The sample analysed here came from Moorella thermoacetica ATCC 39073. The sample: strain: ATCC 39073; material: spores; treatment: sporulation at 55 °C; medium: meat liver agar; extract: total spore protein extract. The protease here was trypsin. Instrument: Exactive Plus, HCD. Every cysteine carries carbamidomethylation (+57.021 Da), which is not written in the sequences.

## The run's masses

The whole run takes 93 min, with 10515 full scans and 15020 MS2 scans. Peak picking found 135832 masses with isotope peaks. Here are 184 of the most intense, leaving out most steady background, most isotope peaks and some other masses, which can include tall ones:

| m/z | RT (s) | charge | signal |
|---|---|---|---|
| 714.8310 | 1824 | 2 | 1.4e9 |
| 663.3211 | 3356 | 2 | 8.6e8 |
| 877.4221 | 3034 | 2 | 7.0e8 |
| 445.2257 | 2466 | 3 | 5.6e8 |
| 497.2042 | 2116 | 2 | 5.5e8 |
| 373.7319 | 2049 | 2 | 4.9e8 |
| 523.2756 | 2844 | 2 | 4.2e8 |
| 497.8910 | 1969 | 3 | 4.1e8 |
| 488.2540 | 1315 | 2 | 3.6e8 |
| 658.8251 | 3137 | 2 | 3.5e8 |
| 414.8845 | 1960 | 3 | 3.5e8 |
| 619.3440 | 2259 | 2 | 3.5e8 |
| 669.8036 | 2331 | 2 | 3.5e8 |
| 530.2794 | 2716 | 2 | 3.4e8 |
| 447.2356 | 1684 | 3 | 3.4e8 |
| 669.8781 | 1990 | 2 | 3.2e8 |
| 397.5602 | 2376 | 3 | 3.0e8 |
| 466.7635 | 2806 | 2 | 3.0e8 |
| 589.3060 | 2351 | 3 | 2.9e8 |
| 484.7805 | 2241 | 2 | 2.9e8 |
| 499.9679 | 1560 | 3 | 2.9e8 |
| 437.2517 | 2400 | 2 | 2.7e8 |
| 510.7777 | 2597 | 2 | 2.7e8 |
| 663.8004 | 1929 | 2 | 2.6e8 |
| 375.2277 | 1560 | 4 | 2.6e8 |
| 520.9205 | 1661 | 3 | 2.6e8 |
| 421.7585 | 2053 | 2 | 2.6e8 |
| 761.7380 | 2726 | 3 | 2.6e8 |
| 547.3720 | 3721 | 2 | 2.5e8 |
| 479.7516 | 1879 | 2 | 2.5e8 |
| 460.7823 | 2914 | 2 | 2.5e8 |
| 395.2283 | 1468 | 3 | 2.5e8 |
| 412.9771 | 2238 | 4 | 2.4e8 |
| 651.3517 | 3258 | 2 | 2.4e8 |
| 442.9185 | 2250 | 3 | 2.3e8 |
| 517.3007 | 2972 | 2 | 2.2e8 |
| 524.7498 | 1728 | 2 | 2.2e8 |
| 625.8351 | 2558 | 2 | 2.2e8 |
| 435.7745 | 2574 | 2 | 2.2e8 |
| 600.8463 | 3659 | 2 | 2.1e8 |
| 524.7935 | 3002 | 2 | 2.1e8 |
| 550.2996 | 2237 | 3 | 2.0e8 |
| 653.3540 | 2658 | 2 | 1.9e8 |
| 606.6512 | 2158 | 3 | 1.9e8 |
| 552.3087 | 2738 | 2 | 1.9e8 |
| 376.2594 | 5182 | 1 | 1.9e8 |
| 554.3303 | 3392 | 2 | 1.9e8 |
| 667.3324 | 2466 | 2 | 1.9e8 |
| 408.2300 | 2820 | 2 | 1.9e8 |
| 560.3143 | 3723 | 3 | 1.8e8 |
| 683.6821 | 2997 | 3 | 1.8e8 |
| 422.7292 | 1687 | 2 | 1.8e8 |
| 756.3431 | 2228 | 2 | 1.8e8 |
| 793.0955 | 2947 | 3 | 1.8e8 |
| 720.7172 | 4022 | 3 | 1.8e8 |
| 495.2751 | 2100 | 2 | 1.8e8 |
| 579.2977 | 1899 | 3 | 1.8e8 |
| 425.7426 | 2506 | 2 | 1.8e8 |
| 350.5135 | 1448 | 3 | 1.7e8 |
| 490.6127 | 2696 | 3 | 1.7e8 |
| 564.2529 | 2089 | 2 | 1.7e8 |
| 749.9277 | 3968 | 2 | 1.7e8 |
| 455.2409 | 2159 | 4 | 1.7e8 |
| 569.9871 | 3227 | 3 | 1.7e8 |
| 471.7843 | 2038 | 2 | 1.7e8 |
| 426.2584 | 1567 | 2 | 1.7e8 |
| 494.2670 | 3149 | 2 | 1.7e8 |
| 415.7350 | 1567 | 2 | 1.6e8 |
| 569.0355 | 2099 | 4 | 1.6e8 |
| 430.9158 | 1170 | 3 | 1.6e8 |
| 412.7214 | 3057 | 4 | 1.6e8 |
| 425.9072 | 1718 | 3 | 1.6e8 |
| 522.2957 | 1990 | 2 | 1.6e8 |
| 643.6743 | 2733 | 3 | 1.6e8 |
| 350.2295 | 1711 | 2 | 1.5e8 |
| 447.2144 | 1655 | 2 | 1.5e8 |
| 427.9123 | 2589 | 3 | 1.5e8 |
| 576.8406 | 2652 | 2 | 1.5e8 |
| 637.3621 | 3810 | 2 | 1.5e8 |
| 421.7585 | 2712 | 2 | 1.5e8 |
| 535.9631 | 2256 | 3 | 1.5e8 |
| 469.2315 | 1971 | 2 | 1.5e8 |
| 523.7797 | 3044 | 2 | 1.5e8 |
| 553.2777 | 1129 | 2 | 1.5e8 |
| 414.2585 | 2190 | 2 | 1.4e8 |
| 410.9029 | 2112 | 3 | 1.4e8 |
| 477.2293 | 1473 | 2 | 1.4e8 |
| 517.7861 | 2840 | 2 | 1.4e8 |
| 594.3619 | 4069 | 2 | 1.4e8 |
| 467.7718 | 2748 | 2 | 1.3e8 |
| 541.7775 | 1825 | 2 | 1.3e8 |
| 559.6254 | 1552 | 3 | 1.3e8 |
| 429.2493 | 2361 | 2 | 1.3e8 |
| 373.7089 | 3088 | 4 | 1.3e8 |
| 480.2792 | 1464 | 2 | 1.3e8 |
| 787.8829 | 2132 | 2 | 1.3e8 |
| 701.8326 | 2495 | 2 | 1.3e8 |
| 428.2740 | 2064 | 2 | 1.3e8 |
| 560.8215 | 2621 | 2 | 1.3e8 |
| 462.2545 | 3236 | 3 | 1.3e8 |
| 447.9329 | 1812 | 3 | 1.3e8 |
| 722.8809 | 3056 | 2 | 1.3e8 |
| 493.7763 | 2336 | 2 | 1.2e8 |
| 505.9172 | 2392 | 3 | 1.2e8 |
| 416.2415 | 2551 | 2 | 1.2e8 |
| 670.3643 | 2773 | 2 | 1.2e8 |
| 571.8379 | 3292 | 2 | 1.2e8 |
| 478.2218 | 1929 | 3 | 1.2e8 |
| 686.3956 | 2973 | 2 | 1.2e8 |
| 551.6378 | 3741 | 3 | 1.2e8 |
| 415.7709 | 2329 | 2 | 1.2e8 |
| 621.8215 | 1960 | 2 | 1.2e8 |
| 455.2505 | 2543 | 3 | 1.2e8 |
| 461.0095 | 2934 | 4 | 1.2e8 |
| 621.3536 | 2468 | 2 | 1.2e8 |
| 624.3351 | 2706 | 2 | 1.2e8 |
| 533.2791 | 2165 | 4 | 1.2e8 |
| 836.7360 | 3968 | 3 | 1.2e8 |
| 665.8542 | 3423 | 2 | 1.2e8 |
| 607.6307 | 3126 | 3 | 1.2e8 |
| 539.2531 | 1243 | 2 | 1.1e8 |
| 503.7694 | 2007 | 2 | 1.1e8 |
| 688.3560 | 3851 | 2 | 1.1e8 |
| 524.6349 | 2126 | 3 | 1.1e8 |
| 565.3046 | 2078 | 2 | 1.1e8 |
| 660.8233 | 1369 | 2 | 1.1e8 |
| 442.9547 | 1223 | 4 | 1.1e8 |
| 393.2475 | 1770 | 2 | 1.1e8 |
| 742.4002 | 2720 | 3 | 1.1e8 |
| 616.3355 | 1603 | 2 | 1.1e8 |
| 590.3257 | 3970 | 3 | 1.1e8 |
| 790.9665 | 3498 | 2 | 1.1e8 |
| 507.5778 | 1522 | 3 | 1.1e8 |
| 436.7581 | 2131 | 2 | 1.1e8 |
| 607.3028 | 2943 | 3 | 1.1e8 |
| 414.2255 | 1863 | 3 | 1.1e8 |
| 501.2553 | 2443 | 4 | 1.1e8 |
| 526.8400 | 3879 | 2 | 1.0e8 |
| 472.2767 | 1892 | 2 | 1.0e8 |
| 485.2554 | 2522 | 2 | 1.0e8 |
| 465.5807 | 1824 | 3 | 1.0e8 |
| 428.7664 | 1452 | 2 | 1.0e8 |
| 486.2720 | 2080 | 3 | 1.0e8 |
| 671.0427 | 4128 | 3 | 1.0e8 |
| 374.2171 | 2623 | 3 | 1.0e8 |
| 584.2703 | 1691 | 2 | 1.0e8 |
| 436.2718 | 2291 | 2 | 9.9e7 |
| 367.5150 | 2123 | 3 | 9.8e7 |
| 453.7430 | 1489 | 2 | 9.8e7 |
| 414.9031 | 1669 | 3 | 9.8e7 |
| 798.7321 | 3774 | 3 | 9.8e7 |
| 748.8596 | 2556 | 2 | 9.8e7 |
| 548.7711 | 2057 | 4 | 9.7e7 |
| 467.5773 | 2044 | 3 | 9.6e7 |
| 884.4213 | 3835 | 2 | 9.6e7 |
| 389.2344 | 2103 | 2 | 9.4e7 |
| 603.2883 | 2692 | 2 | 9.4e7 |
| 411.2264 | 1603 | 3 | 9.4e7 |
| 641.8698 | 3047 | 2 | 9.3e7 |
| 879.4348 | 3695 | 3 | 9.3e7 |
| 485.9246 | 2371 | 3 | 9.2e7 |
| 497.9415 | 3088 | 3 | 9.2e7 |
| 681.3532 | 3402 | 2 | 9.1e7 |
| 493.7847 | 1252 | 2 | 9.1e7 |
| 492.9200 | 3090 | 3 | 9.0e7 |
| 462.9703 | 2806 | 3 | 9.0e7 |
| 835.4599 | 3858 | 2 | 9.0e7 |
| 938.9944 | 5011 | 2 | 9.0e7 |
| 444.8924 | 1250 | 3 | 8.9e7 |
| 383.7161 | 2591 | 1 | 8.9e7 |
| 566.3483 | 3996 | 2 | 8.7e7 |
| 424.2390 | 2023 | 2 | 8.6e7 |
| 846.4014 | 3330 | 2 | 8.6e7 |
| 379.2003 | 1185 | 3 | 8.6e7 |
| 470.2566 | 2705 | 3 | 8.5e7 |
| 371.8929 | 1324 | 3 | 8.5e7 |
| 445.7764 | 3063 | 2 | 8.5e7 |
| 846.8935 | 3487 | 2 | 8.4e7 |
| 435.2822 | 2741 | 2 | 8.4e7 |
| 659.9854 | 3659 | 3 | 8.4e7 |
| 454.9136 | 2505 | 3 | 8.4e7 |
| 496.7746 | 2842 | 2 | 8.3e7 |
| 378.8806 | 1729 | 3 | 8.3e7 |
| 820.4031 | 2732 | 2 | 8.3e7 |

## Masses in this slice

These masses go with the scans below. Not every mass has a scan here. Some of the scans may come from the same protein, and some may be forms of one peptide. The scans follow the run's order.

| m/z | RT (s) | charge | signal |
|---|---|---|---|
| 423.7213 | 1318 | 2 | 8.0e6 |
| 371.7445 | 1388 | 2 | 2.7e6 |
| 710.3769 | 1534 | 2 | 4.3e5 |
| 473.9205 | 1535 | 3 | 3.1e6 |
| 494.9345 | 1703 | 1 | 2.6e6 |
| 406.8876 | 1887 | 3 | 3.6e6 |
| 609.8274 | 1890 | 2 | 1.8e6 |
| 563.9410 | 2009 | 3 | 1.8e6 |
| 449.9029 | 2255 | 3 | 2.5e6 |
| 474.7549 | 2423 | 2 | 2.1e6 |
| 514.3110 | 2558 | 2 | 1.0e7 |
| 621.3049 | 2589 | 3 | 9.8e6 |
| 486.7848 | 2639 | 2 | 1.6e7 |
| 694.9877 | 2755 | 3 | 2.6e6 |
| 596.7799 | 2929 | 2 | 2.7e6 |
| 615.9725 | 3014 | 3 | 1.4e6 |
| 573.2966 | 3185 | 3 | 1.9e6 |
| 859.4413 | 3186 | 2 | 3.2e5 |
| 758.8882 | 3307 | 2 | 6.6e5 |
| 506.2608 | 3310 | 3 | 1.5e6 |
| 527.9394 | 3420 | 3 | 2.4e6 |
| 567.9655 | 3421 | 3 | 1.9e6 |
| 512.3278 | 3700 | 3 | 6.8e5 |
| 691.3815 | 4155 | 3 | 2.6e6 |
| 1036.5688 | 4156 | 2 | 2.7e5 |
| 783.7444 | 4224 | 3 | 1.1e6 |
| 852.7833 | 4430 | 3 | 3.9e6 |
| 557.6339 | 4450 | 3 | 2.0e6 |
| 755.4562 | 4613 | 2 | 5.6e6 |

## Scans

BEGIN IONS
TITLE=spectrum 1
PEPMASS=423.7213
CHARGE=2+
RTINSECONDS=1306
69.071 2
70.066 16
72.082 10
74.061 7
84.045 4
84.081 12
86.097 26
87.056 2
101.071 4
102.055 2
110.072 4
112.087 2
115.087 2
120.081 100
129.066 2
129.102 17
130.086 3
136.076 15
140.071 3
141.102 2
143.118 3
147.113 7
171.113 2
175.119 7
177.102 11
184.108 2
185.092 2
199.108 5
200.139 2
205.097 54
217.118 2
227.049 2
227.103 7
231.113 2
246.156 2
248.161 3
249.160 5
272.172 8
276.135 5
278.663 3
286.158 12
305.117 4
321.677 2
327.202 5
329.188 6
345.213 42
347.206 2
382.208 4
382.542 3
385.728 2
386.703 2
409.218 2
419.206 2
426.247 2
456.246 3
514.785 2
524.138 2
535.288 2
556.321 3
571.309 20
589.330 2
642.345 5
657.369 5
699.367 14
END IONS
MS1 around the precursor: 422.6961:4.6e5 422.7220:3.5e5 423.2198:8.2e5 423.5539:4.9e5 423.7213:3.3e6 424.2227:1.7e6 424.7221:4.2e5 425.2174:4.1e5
Explained peaks:
147.113  y1 +K
248.161  y2 +T
345.213  y3 +P
571.309  y5 +PE
286.158  y5^2
642.345  y6 +A
321.677  y6^2
699.367  y7 +G
205.097  b2 +FG
276.135  b3 +A
129.102  y1-18
130.086  y1-17
327.202  y3-18
456.246  y4-18
177.102  a2
101.071  int. GA-28
129.066  int. GA
171.113  int. PT-28
199.108  int. PT
227.103  int. PE
70.066  imm P
74.061  imm T
84.045  imm E-18
84.081  imm K-17
102.055  imm E
120.081  imm F
Candidate sequences: {"FGAPEPTK": "confident, 99%"}

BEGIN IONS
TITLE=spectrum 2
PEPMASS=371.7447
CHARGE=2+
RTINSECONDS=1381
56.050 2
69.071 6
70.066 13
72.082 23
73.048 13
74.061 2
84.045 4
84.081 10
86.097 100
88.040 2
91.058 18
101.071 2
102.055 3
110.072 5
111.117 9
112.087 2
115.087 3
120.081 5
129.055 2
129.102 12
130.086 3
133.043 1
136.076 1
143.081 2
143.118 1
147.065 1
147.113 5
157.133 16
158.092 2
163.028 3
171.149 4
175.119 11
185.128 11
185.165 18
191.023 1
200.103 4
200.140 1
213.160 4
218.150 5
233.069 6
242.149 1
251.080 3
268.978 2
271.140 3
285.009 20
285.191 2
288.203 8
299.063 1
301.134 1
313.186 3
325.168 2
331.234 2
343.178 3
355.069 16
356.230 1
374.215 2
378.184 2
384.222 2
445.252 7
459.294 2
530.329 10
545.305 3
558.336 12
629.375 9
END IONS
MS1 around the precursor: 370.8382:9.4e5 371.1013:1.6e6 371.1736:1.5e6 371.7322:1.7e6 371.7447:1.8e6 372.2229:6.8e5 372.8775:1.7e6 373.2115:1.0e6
Explained peaks:
147.113  y1 +K
218.150  y2 +A
331.234  y3 +L
459.294  y5 +GA
530.329  y6 +A
213.160  b2 +IV
129.102  y1-18
130.086  y1-17
200.140  y2-18
185.165  a2
200.103  int. AGA
242.149  int. GAL
313.186  int. AGAL
72.082  imm V
84.081  imm K-17
86.097  imm L/I
Candidate sequences: {"IVAGALAK": "confident, 98%"}
Probably co-isolated: IALAQAR, 2+, precursor 371.73. Ions: y1 175.119, b2 185.128, y3 374.215, y4 445.252, y5 558.336, y6 629.375

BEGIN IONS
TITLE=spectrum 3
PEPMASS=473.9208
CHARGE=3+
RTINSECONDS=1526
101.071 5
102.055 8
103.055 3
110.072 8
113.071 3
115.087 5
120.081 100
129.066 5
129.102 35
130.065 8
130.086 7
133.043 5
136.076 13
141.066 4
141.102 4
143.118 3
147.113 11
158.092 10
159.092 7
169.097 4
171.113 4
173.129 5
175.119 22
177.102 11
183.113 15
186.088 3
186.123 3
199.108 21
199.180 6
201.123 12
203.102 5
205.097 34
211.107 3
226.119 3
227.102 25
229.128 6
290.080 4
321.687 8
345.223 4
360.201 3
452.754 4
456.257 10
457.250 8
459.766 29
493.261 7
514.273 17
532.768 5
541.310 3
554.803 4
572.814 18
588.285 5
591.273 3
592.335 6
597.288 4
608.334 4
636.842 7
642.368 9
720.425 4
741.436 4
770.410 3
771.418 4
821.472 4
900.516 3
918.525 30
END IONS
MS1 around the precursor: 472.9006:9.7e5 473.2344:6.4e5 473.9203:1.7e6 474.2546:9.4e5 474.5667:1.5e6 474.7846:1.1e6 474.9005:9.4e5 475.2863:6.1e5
Against scan 1, the neutral mass is about 573.31 Da heavier. Shared peaks include that scan's b2 and y1. Shifted by that mass, divided by the ion's charge: scan 1's y2 to 821.472 (y8 here), y3 to 918.525 (y9 here), y5^2 to 572.814 (y11^2 here), y6^2 to 608.334 (y12^2 here).
Explained peaks:
147.113  y1 +K
493.261  y5
592.335  y6 +V
720.425  y7 +K
821.472  y8 +T
918.525  y9 +P
459.766  y9^2
572.814  y11^2 +PE
608.334  y12^2 +A
636.842  y13^2 +G
205.097  b2 +FG
129.102  y1-18
130.086  y1-17
900.516  y9-18
177.102  a2
101.071  int. GA-28
129.066  int. GA
141.102  int. AP-28
169.097  int. AP
171.113  int. PT-28
199.108  int. PT
226.119  int. GAP
227.102  int. PE
102.055  imm E
120.081  imm F
Candidate sequences: {"FGAPEPTKVSTGTK": "confident, 99%"}

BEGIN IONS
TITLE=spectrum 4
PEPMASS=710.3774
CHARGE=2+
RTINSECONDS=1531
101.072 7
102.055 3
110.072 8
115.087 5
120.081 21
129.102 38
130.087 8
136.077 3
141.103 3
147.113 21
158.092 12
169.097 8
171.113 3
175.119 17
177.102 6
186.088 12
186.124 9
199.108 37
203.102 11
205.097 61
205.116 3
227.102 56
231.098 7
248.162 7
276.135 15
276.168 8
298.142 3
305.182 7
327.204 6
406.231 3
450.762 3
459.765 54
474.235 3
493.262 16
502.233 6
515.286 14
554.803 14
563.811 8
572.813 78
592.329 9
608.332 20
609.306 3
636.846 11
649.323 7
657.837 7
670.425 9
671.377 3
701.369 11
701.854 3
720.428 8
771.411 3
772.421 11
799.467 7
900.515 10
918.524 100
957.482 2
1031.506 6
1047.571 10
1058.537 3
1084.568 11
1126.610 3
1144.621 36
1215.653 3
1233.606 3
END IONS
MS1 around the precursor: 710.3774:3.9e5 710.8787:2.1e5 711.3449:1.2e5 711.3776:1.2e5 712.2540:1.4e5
The same neutral mass as scan 3, at another charge and at about the same time. Recurring here: that scan's y5, y6, y7, y9, y9^2, y11^2, y12^2 and y13^2.
Explained peaks:
147.113  y1 +K
248.162  y2 +T
305.182  y3 +G
406.231  y4 +T
493.262  y5 +S
592.329  y6 +V
720.428  y7 +K
918.524  y9 +PT
459.765  y9^2
1047.571  y10 +E
1144.621  y11 +P
572.813  y11^2
1215.653  y12 +A
608.332  y12^2
636.846  y13^2 +G
205.097  b2 +FG
276.135  b3 +A
502.233  b5 +PE
129.102  y1-18
130.087  y1-17
900.515  y9-18
450.762  y9-18^2
515.286  y10-18^2
1126.610  y11-18
563.811  y11-18^2
177.102  a2
474.235  a5
701.369  precursor-18^2
701.854  precursor-17^2
141.103  int. AP-28
169.097  int. AP
171.113  int. PT-28
199.108  int. PT
227.102  int. PE
298.142  int. APE
327.204  int. PTK
102.055  imm E
120.081  imm F
Candidate sequences: {"FGAPEPTKVSTGTK": "confident, 99%"}

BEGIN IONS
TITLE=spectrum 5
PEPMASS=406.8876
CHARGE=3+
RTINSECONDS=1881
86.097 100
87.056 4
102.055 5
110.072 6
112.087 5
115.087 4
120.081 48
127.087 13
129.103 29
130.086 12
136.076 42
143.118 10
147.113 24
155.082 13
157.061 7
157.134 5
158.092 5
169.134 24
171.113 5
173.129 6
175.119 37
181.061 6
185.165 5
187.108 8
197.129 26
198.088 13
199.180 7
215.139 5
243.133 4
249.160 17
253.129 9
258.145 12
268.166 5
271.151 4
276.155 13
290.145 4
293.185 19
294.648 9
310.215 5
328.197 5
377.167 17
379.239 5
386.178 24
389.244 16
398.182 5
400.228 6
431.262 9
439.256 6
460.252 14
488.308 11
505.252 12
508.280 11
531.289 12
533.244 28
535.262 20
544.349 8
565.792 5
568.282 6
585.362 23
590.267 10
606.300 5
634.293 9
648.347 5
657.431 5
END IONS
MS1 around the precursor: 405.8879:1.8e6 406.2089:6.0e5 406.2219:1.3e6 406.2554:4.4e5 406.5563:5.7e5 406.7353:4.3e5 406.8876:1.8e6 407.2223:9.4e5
Explained peaks:
147.113  y1 +K
276.155  y2 +E
488.308  y4 +VI
585.362  y5 +P
293.185  y5^2
271.151  b2 +NR
386.178  b3 +D
533.244  b4 +F
634.293  b5 +T
129.103  y1-18
130.086  y1-17
258.145  y2-18
87.056  a1
505.252  a4
606.300  a5
169.134  int. PV-28
197.129  int. PV
215.139  int. IE-28
243.133  int. IE
310.215  int. PVI
439.256  int. PVIE
86.097  imm L/I
102.055  imm E
112.087  imm R-17
120.081  imm F
Candidate sequences: {"NRDFTPVIEK": "confident, 99%"}

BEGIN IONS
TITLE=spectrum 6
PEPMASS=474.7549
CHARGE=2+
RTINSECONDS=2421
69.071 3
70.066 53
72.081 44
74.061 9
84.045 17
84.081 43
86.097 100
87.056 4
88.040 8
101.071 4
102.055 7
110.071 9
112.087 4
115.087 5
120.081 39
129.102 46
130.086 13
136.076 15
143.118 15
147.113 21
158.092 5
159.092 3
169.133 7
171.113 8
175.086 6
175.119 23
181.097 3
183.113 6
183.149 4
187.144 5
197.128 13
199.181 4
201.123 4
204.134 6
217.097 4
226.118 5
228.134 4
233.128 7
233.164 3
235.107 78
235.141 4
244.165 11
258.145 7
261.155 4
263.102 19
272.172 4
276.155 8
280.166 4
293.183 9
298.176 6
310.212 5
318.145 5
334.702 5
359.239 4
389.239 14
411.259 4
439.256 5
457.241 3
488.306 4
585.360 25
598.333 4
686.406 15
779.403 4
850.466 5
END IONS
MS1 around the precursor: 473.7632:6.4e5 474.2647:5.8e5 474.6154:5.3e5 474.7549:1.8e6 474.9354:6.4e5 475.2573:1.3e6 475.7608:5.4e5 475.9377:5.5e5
Compared with scan 5, the neutral mass is about 270.15 Da lighter. The peaks in common include that scan's y1, y2, y4, y5 and y5^2. Shifted by that mass: that scan's b4 to 263.102 (b2 here).
Explained peaks:
147.113  y1 +K
276.155  y2 +E
389.239  y3 +I
488.306  y4 +V
585.360  y5 +P
293.183  y5^2
686.406  y6 +T
263.102  b2 +DF
129.102  y1-18
130.086  y1-17
258.145  y2-18
334.702  y6-18^2
88.040  a1
235.107  a2
169.133  int. PV-28
197.128  int. PV
280.166  int. TPV-18
298.176  int. TPV
310.212  int. PVI
411.259  int. TPVI
439.256  int. PVIE
70.066  imm P
72.081  imm V
74.061  imm T
84.045  imm E-18
84.081  imm K-17
86.097  imm L/I
102.055  imm E
120.081  imm F
Candidate sequences: {"DFTPVIEK": "confident, 99%"}

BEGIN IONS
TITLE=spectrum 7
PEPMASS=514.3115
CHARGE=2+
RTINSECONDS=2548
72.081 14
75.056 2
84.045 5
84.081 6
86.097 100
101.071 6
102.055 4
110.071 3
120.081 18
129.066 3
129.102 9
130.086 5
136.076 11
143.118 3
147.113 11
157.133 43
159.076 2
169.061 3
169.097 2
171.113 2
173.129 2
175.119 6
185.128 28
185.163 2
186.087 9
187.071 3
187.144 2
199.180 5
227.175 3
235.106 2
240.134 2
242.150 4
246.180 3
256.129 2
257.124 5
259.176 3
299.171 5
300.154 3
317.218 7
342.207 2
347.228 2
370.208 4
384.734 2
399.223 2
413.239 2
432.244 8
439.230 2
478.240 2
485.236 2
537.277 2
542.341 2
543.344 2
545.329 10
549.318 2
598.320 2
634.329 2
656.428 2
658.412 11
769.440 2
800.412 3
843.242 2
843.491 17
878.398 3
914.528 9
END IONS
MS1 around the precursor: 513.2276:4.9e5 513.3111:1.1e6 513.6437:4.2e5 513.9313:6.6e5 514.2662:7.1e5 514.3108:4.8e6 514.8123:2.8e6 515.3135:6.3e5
Explained peaks:
147.113  y1 +K
246.180  y2 +V
317.218  y3 +A
432.244  y4 +D
545.329  y5 +I
658.412  y6 +I
843.491  y8 +GQ
914.528  y9 +A
185.128  b2 +LA
242.150  b3 +G
370.208  b4 +Q
129.102  y1-18
130.086  y1-17
769.440  y7-17
384.734  y7-18^2
157.133  a2
129.066  int. AG
143.118  int. AV-28
159.076  int. DA-28
171.113  int. AV
186.087  int. GQ
187.071  int. DA
199.180  int. II-28
227.175  int. II
257.124  int. AGQ
299.171  int. GQI
300.154  int. IDA
399.223  int. IDAV
413.239  int. IIDA
72.081  imm V
84.045  imm Q-17
84.081  imm K-17
86.097  imm L/I
101.071  imm Q
Candidate sequences: {"LAGQIIDAVK": "confident, 99%"}
Probably co-isolated: YRGTVGEDFPASLK, 3+, precursor 513.93. Ions: y3 347.228, b4 478.240, b6 634.329, b8 878.398

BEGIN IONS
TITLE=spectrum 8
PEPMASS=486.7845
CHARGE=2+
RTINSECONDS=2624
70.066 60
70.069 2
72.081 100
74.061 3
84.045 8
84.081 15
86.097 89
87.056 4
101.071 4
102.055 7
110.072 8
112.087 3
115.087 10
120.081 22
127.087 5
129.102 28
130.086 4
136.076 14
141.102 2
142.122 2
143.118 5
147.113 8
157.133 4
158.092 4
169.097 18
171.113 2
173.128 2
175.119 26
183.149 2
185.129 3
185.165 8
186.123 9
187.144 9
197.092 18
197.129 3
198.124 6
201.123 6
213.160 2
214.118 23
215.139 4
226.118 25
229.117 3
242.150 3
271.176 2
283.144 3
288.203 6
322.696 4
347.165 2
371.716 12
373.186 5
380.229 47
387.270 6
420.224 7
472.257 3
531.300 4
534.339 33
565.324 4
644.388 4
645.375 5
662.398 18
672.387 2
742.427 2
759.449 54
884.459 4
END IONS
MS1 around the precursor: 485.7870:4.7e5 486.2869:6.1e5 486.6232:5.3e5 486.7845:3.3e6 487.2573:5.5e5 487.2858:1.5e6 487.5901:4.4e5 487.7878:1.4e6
Explained peaks:
175.119  y1 +R
288.203  y2 +L
387.270  y3 +V
534.339  y4 +F
662.398  y5 +Q
759.449  y6 +P
380.229  y6^2
214.118  b2 +VN
158.092  y1-17
271.176  y2-17
645.375  y5-17
742.427  y6-17
371.716  y6-17^2
197.092  b2-17
186.123  a2
185.165  int. VL-28
198.124  int. PQ-28
213.160  int. VL
226.118  int. PQ
373.186  int. PQF
472.257  int. PQFV
70.066  imm P
72.081  imm V
84.045  imm Q-17
86.097  imm L/I
87.056  imm N
101.071  imm Q
112.087  imm R-17
120.081  imm F
Candidate sequences: {"VNPQFVLR": "confident, 99%"}

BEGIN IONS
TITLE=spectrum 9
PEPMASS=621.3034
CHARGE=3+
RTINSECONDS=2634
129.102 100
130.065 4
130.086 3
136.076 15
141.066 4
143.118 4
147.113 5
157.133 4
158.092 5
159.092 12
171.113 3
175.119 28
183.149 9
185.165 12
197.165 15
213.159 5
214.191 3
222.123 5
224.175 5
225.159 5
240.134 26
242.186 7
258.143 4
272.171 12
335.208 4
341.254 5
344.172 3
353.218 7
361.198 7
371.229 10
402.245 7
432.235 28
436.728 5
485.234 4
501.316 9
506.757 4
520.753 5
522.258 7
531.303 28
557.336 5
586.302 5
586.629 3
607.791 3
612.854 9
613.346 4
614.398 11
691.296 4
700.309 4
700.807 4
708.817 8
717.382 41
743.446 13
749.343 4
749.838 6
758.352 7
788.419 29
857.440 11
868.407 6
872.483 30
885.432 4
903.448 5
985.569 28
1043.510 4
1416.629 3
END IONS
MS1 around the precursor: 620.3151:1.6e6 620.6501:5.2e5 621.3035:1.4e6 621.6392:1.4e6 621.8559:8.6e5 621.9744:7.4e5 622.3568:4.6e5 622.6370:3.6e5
Explained peaks: none made
Candidate sequences: unidentified

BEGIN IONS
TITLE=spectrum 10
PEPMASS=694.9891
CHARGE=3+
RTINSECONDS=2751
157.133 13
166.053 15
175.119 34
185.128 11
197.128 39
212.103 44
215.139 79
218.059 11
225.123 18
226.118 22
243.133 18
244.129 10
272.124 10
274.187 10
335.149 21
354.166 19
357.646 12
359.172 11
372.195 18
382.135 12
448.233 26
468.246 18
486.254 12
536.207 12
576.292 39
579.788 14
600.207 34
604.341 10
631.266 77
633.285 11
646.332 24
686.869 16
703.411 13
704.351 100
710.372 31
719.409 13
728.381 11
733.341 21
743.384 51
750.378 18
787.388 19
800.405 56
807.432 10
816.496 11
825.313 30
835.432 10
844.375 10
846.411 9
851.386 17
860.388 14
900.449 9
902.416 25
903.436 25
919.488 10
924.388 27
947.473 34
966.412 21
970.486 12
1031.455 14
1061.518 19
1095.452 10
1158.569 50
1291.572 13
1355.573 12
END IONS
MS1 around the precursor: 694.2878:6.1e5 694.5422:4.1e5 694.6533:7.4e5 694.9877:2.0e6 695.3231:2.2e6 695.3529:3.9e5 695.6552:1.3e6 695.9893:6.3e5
Explained peaks:
175.119  y1 +R
646.332  y6
743.384  y7 +P
372.195  y7^2
800.405  y8 +G
947.473  y9 +F
1061.518  y10 +N
1158.569  y11 +P
579.788  y11^2
600.207  b5
825.313  b7 +PQ
924.388  b8 +V
536.207  b5-64
860.388  b8-64
359.172  int. PNF
382.135  int. HED
Candidate sequences: {"AM[Oxidation]HEDPQVPNFGPPGYGPR at M+1": "fairly confident, 85%", "AMH[Oxidation]EDPQVPNFGPPGYGPR at M+1": "doubtful, 15%"}
Localization is not certain.

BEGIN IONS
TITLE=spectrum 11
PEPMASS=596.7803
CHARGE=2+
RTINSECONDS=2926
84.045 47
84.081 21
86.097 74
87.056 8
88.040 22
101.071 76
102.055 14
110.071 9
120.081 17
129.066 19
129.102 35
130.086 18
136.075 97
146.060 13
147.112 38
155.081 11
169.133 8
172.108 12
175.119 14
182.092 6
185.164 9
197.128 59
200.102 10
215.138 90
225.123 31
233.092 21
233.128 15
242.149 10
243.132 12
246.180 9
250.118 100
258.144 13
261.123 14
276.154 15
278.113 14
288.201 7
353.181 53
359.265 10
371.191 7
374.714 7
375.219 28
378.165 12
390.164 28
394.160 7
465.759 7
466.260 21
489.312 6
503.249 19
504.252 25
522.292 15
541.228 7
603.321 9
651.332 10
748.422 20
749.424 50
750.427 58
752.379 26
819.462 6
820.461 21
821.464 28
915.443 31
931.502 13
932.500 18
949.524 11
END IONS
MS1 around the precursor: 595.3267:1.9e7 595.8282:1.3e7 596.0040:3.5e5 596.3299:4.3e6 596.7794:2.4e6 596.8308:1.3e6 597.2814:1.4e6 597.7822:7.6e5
Explained peaks:
147.112  y1 +K
276.154  y2 +E
375.219  y3 +V
522.292  y4 +F
651.332  y5 +E
752.379  y6 +T
915.443  y7 +Y
278.113  b2 +NY
129.102  y1-18
130.086  y1-17
258.144  y2-18
87.056  a1
250.118  a2
378.165  int. TEF
394.160  int. YTE
541.228  int. YTEF
84.045  imm E-18
84.081  imm K-17
102.055  imm E
120.081  imm F
136.075  imm Y
Candidate sequences: {"NYYTEFVEK": "confident, 99%"}
Probably co-isolated: EIQAPYELVK, 2+, precursor 595.33. Ions: b2 243.132, y2 246.180, y3 359.265, b3 371.191, y6 748.422, y7 819.462

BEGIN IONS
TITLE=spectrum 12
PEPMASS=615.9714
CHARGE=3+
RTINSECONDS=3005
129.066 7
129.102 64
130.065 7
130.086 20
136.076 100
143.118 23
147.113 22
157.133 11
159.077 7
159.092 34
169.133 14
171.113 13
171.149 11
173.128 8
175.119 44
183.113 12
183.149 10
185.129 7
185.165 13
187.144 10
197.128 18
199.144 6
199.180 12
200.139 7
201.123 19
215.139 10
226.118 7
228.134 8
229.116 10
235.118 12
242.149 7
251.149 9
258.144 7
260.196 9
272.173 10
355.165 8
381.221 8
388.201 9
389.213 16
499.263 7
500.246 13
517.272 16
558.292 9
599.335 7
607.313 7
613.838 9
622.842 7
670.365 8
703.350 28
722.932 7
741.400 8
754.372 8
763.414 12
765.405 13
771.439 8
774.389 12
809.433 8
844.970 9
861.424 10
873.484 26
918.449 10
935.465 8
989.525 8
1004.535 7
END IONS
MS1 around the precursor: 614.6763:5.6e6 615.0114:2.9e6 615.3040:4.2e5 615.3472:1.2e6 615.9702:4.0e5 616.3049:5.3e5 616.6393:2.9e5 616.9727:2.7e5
Explained peaks:
147.113  y1 +K
389.213  y3 +NQ
517.272  y4 +Q
703.350  y5 +W
774.389  y6 +A
861.424  y7 +S
918.449  y8 +G
765.405  b7
129.102  y1-18
130.086  y1-17
258.144  y2-17
499.263  y4-18
500.246  y4-17
136.076  imm Y
159.092  imm W
Candidate sequences: {"FPHLVGNYGSAWQNQK": "confident, 99%"}

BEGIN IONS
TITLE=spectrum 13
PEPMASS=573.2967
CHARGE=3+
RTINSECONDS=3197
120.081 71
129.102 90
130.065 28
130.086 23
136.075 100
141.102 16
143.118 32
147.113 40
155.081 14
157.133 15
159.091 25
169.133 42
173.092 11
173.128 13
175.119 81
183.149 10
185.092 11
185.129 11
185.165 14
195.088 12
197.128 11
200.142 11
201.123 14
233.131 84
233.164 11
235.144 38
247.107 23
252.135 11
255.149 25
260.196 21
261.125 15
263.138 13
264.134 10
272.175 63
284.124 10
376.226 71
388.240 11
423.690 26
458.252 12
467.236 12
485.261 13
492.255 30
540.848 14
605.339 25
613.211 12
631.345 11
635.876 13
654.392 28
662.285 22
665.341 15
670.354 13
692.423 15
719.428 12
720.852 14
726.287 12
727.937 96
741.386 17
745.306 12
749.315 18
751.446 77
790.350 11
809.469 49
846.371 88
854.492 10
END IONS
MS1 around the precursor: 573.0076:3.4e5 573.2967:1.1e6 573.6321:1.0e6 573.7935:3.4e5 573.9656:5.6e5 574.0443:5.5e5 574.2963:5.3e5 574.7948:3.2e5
Explained peaks:
147.113  y1 +K
260.196  y2 +I
654.392  y6
751.446  y7 +P
376.226  y7^2
613.211  b5
726.287  b6 +I
129.102  y1-18
130.086  y1-17
790.350  b8-64
492.255  int. PGVTH
605.339  int. PGVTHI
120.081  imm F
Candidate sequences: {"M[Oxidation]FTCGIAGLPGVTHIK": "fairly confident, 90%"}

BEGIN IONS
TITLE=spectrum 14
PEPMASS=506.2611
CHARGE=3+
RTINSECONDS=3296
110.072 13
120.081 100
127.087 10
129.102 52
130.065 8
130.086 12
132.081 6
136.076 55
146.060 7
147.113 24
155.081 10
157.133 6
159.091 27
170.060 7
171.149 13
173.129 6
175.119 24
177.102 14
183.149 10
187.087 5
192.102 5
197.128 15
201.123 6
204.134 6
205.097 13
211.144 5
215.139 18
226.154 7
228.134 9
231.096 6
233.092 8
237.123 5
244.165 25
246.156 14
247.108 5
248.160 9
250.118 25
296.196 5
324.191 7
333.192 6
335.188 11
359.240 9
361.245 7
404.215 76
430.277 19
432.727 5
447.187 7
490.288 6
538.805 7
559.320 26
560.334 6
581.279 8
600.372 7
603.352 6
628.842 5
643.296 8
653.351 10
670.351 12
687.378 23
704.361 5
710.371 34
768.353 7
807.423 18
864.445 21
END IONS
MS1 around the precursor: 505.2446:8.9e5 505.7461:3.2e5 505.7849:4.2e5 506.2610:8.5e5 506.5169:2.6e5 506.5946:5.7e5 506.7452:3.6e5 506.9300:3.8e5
Explained peaks:
147.113  y1 +K
244.165  y2 +P
600.372  y5 +EKV
538.805  y9^2
129.102  y1-18
130.086  y1-17
226.154  y2-18
250.118  a2
120.081  imm F
136.076  imm Y
Candidate sequences: {"NYYTEFVEKVPK": "fairly confident, 90%"}

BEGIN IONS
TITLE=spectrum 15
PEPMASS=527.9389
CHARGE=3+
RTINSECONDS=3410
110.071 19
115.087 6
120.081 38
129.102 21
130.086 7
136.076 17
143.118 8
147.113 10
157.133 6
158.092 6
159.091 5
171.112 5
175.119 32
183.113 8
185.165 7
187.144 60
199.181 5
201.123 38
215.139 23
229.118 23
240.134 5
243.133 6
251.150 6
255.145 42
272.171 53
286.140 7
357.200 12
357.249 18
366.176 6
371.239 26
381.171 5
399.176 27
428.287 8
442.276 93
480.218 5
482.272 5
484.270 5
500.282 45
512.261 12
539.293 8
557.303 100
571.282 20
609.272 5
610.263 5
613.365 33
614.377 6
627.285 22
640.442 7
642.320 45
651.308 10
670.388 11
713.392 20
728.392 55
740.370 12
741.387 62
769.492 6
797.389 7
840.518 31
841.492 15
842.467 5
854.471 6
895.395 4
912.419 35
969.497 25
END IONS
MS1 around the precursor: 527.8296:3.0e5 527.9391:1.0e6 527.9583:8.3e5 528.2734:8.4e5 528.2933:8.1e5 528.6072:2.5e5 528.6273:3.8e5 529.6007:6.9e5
Explained peaks:
175.119  y1 +R
272.171  y2 +P
442.276  y4 +GI
557.303  y5 +D
670.388  y6 +I
399.176  b3 +FNH
512.261  b4 +L
627.285  b5 +D
740.370  b6 +L
797.389  b7 +G
912.419  b8 +D
158.092  y1-17
255.145  y2-17
539.293  y5-18
609.272  b5-18
610.263  b5-17
895.395  b8-17
484.270  a4
143.118  int. LG-28
171.112  int. LG
201.123  int. LD-28
229.118  int. LD
251.150  int. HL
286.140  int. DLG
366.176  int. HLD
480.218  int. NHLD
110.071  imm H
120.081  imm F
Candidate sequences: {"FNHLDLGDIDGIPR": "confident, 99%"}

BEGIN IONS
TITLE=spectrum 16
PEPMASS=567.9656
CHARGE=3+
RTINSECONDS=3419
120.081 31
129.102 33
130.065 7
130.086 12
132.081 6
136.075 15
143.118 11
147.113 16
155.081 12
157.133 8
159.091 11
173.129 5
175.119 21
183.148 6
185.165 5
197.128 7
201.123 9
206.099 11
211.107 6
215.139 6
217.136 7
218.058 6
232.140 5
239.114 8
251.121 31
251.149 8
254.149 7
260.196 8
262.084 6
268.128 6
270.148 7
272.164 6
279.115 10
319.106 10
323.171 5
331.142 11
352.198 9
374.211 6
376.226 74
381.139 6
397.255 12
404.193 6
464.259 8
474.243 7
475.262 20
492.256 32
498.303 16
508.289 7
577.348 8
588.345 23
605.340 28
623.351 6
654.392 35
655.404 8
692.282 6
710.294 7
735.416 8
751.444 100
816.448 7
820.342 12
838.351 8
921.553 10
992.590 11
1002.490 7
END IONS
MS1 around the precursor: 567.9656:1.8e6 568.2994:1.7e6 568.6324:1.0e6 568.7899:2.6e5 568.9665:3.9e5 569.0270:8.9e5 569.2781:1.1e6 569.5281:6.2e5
Against scan 13, the neutral mass is about 15.99 Da lighter. Recurring here: scan 13's y1, y2, y6, y7 and y7^2. Shifted by that mass: scan 13's b6 to 710.294.
Explained peaks:
147.113  y1 +K
260.196  y2 +I
397.255  y3 +H
498.303  y4 +T
654.392  y6 +GV
751.444  y7 +P
376.226  y7^2
921.553  y9 +GL
992.590  y10 +A
475.262  y14^3
279.115  b2 +MF
710.294  b6
838.351  b8 +AG
129.102  y1-18
130.086  y1-17
692.282  b6-18
820.342  b8-18
251.121  a2
155.081  int. PG
173.129  int. VT-28
201.123  int. VT
218.058  int. CG
239.114  int. TH
251.149  int. HI
254.149  int. PGV
262.084  int. TC
319.106  int. TCG
331.142  int. CGI
352.198  int. THI
492.256  int. PGVTH
605.340  int. PGVTHI
120.081  imm F
Candidate sequences: {"MFTCGIAGLPGVTHIK": "confident, 99%"}

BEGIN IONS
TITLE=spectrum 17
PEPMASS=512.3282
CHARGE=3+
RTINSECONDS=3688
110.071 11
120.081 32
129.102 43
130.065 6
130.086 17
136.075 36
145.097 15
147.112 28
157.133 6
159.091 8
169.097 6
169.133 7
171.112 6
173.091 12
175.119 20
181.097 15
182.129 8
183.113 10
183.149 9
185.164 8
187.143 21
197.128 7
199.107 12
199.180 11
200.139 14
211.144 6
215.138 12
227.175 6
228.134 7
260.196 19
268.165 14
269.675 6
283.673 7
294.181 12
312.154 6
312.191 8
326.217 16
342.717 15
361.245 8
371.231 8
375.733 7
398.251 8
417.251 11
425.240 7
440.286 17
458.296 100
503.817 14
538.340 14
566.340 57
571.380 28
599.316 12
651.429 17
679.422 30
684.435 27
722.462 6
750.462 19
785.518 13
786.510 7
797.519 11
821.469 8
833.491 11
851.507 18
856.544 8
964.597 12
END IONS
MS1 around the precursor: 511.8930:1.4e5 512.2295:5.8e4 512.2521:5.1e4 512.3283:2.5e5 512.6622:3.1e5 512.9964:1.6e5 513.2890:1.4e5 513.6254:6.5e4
Explained peaks:
147.112  y1 +K
260.196  y2 +L
361.245  y3 +T
458.296  y4 +P
571.380  y5 +I
785.518  y7 +TL
856.544  y8 +A
398.251  b3 +IQR
566.340  b5 +PA
283.673  b5^2
679.422  b6 +I
750.462  b7 +A
375.733  b7^2
851.507  b8 +T
964.597  b9 +L
129.102  y1-18
130.086  y1-17
440.286  y4-18
833.491  b8-18
417.251  b8-18^2
538.340  a5
651.429  a6
722.462  a7
145.097  int. AT-28
169.097  int. PA
171.112  int. PT-28
173.091  int. AT
181.097  int. PT-18
183.149  int. IP-28
187.143  int. TL-28
197.128  int. TL-18
199.107  int. PT
199.180  int. LI-28
211.144  int. IP
215.138  int. TL
227.175  int. LI
294.181  int. IPT-18
312.191  int. IPT
Candidate sequences: {"IQRPAIATLIPTLK": "confident, 99%"}

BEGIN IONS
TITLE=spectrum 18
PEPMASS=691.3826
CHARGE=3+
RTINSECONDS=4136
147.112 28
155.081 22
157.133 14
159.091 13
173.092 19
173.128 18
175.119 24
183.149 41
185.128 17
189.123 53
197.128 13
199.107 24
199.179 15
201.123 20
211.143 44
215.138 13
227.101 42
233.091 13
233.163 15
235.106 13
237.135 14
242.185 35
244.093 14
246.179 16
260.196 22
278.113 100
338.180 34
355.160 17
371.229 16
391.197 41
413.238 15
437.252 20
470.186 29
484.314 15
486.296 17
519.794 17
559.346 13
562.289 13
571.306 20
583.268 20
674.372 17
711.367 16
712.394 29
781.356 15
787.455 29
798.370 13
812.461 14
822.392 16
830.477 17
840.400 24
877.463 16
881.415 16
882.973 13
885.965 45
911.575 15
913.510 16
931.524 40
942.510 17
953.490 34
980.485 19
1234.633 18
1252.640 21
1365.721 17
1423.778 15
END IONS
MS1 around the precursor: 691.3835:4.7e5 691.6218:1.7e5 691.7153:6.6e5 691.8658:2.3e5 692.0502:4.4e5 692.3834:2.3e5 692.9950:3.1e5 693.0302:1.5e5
Explained peaks:
189.123  y2 +LG
559.346  y5 +KEI
787.455  y7 +DL
571.306  y10^2 +PEQ
278.113  b2 +YN
391.197  b3 +L
830.477  b7
931.524  b8 +T
885.965  b15^2
942.510  b16^2 +I
413.238  y4-18
812.461  b7-18
913.510  b8-18
355.160  int. PEQ
371.229  int. LKE
470.186  int. PEQD
484.314  int. LKEI
583.268  int. PEQDL
711.367  int. PEQDLK
Candidate sequences: {"YNLKPITTPEQDLKEILG": "fairly confident, 90%"}

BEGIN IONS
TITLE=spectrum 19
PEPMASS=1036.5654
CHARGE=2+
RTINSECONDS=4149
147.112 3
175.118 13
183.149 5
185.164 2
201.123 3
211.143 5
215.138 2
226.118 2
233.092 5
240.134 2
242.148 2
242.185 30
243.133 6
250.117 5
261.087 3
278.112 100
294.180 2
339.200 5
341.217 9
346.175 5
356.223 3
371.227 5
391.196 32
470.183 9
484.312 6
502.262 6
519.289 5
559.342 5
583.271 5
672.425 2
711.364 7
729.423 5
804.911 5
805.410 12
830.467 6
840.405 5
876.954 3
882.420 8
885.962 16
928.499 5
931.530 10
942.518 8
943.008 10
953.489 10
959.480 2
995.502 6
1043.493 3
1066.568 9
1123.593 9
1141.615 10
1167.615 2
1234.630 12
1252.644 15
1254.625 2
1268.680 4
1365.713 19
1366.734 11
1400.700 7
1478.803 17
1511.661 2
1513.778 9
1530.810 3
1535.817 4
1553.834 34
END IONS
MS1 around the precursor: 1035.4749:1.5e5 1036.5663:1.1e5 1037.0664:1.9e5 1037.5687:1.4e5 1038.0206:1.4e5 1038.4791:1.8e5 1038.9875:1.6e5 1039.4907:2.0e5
The same neutral mass as scan 18, in a different charge state and at about the same time. Shared peaks include that scan's b2, b3, b7, b15^2 and y5.
Explained peaks:
559.342  y5
672.425  y6 +L
1553.834  y14
278.112  b2 +YN
391.196  b3 +L
519.289  b4 +K
729.423  b6 +PI
830.467  b7 +T
1400.700  b12
1513.778  b13 +L
885.962  b15^2 +KE
1123.593  y10-18
1535.817  y14-18
261.087  b2-17
502.262  b4-17
876.954  b15-18^2
250.117  a2
183.149  int. PI-28
211.143  int. PI
215.138  int. IT
242.185  int. LK
243.133  int. EI
371.227  int. LKE
470.183  int. PEQD
484.312  int. LKEI
583.271  int. PEQDL
711.364  int. PEQDLK
Candidate sequences: {"YNLKPITTPEQDLKEILG": "confident, 99%"}

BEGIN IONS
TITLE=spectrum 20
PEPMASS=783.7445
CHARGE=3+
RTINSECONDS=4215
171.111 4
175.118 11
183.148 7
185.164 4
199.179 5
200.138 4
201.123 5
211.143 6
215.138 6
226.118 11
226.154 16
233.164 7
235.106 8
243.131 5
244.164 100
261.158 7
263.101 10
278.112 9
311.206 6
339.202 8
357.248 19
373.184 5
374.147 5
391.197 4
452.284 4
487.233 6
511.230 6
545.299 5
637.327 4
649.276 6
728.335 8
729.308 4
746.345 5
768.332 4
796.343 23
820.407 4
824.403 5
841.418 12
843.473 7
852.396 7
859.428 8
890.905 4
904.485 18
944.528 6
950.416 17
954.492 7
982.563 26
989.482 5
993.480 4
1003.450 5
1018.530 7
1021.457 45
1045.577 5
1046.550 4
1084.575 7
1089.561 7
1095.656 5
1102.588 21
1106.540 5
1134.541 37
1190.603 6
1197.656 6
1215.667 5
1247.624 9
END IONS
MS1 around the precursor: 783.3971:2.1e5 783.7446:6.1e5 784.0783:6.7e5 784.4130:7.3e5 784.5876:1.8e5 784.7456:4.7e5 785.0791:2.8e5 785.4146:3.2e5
Explained peaks:
244.164  y2 +PK
357.248  y3 +I
843.473  y7
944.528  y8 +T
1045.577  y9 +T
1102.588  y10 +G
1215.667  y11 +L
1046.550  y19^2
649.276  b5
796.343  b6 +F
950.416  b8 +PG
1021.457  b9 +A
511.230  b9^2
1134.541  b10 +I
1247.624  b11 +L
890.905  b16^2
226.154  y2-18
1084.575  y10-18
1197.656  y11-18
1003.450  b9-18
1106.540  a10
171.111  int. LG
183.148  int. IP-28
211.143  int. IP
226.118  int. PGA
235.106  int. DF-28
263.101  int. DF
339.202  int. PGAI
373.184  int. FPGA
374.147  int. NCV
452.284  int. PGAIL
487.233  int. NCVL
Candidate sequences: {"KEFEDFPGAILGTTNCVLIPK": "confident, 99%"}

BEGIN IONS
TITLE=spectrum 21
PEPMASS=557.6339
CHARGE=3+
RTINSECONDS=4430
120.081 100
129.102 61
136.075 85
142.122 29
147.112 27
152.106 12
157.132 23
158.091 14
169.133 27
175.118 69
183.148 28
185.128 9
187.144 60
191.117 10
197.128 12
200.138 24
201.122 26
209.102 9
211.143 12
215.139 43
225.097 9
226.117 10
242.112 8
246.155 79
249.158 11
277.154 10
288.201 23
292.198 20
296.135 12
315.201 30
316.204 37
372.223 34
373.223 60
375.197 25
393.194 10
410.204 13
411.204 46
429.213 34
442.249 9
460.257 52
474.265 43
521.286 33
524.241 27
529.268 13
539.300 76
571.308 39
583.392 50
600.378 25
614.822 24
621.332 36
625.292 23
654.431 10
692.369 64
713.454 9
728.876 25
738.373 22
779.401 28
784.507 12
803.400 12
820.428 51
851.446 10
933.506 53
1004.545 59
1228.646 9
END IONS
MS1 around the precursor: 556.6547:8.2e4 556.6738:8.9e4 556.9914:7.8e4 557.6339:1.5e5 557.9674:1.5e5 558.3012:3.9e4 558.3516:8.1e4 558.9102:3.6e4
Explained peaks:
175.118  y1 +R
246.155  y2 +A
375.197  y3 +E
474.265  y4 +V
621.332  y5 +F
692.369  y6 +A
820.428  y7 +Q
933.506  y8 +I
1004.545  y9 +A
571.308  y10^2 +H
1228.646  y11 +S
614.822  y11^2
728.876  y13^2 +DI
779.401  y14^2 +T
215.139  b2 +LT
738.373  b7
158.091  y1-17
803.400  y7-17
197.128  b2-18
187.144  a2
157.132  int. AI-28
185.128  int. AI
201.122  int. IS
209.102  int. HA
225.097  int. SH
296.135  int. SHA
120.081  imm F
Candidate sequences: {"LTDISHAIQAFVEAR": "confident, 99%"}

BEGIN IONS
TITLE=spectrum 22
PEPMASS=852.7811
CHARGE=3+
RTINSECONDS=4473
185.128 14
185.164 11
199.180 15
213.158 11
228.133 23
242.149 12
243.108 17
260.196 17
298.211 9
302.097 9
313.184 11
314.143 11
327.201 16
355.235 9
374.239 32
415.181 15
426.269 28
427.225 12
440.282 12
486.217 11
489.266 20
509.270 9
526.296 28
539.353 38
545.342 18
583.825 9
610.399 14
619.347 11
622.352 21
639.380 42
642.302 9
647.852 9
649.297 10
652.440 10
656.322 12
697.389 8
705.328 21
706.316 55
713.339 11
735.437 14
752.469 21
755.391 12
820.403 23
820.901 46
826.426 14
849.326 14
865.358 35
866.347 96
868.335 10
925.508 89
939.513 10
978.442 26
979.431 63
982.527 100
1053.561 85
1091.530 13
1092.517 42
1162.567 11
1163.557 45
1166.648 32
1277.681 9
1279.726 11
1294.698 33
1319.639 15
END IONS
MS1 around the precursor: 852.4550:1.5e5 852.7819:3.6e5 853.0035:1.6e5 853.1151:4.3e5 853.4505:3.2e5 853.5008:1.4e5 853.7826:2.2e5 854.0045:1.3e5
Explained peaks: none made
Candidate sequences: unassigned

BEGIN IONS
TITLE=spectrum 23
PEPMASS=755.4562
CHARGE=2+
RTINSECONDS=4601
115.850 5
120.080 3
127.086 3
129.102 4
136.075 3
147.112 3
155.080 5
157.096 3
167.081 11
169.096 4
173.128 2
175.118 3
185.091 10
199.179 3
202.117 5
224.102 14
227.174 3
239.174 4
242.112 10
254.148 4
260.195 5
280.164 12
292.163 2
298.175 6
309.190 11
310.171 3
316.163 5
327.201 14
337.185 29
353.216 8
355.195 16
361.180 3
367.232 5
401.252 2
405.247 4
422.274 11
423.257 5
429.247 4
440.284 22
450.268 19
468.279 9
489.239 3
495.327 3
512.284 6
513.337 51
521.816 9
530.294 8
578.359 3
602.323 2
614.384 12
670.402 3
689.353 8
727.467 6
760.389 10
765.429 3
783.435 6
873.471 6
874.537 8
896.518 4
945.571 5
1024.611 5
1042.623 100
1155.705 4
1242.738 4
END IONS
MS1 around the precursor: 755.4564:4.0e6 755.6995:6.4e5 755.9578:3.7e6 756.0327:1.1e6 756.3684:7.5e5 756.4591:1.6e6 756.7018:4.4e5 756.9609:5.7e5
Explained peaks:
147.112  y1 +K
260.195  y2 +L
513.337  y5 +PGV
614.384  y6 +T
727.467  y7 +L
874.537  y8 +F
945.571  y9 +A
1042.623  y10 +P
521.816  y10^2
1155.705  y11 +L
578.359  y11^2
1242.738  y12 +S
670.402  y13^2 +P
355.195  b4
468.279  b5 +L
783.435  b8 +PAF
896.518  b9 +L
129.102  y1-18
1024.611  y10-18
337.185  b4-18
450.268  b5-18
765.429  b8-18
327.201  a4
440.284  a5
127.086  int. GP-28
155.080  int. GP
157.096  int. GV
167.081  int. PS-18
169.096  int. PA
185.091  int. PS
224.102  int. GPS-18
242.112  int. GPS
254.148  int. PGV
280.164  int. PSL-18
298.175  int. PSL
316.163  int. PAF
367.232  int. PGVL
429.247  int. LPAF
530.294  int. PAFLT
120.080  imm F
Candidate sequences: {"IGPSLPAFLTPGVLK": "confident, 99%"}
Probably co-isolated: EGAGAFVCGEETALLASIQGER, 3+, precursor 755.70. Ions: y1 175.118, y3 361.180, y4 489.239, y5 602.323, y6 689.353, y7 760.389, y8 873.471

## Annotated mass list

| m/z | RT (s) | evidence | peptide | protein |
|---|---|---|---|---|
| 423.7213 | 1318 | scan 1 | FGAPEPTK | hcp |
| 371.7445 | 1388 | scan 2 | IVAGALAK | map |
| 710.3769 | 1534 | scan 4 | FGAPEPTKVSTGTK | hcp |
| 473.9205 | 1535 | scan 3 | FGAPEPTKVSTGTK | hcp |
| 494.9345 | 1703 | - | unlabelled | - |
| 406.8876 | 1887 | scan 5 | NRDFTPVIEK | hcp |
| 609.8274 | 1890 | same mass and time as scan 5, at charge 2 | NRDFTPVIEK | hcp |
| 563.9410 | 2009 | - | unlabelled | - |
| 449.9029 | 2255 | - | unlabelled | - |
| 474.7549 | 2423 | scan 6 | DFTPVIEK | hcp |
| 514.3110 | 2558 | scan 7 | LAGQIIDAVK | hcp |
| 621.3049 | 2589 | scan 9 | unlabelled | - |
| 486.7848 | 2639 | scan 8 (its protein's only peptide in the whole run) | VNPQFVLR | Methyl-viologen-reducing hydrogenase, delta subunit (A0A1D7X968) (rests on one peptide) |
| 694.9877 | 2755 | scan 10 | AM[Oxidation]HEDPQVPNFGPPGYGPR at M+1 (site uncertain) | map |
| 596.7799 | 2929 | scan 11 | NYYTEFVEK | hcp |
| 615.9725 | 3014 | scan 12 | FPHLVGNYGSAWQNQK | hcp |
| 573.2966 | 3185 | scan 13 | M[Oxidation]FTCGIAGLPGVTHIK | hcp |
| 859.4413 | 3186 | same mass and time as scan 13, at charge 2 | M[Oxidation]FTCGIAGLPGVTHIK | hcp |
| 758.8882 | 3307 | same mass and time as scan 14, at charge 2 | NYYTEFVEKVPK | hcp |
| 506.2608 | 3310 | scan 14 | NYYTEFVEKVPK | hcp |
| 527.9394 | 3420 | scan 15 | FNHLDLGDIDGIPR | hcp |
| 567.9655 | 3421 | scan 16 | MFTCGIAGLPGVTHIK | hcp |
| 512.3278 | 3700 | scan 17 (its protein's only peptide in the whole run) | IQRPAIATLIPTLK | plsX (rests on one peptide) |
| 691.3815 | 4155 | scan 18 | YNLKPITTPEQDLKEILG | hcp |
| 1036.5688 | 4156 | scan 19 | YNLKPITTPEQDLKEILG | hcp |
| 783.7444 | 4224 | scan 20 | KEFEDFPGAILGTTNCVLIPK | hcp |
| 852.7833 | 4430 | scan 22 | unlabelled | - |
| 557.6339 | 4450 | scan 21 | LTDISHAIQAFVEAR | map |
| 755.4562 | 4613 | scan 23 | IGPSLPAFLTPGVLK | hcp |

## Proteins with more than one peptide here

- Scans 1, 3, 4, 5, 6, 7, 11, 12, 13, 14, 15, 16, 18, 19, 20 and 23: 13 peptides of Hydroxylamine reductase (hcp, Q2RM63). These scans cover residues 106-119, 166-202, 209-234, 261-270, 291-302, 316-329, 390-404 and 410-427 of its 427 residues.
- Scans 2, 10 and 21: 3 peptides of Methionine aminopeptidase (map, Q2RFR9). These scans cover residues 19-26, 143-157 and 173-191 of its 248 residues.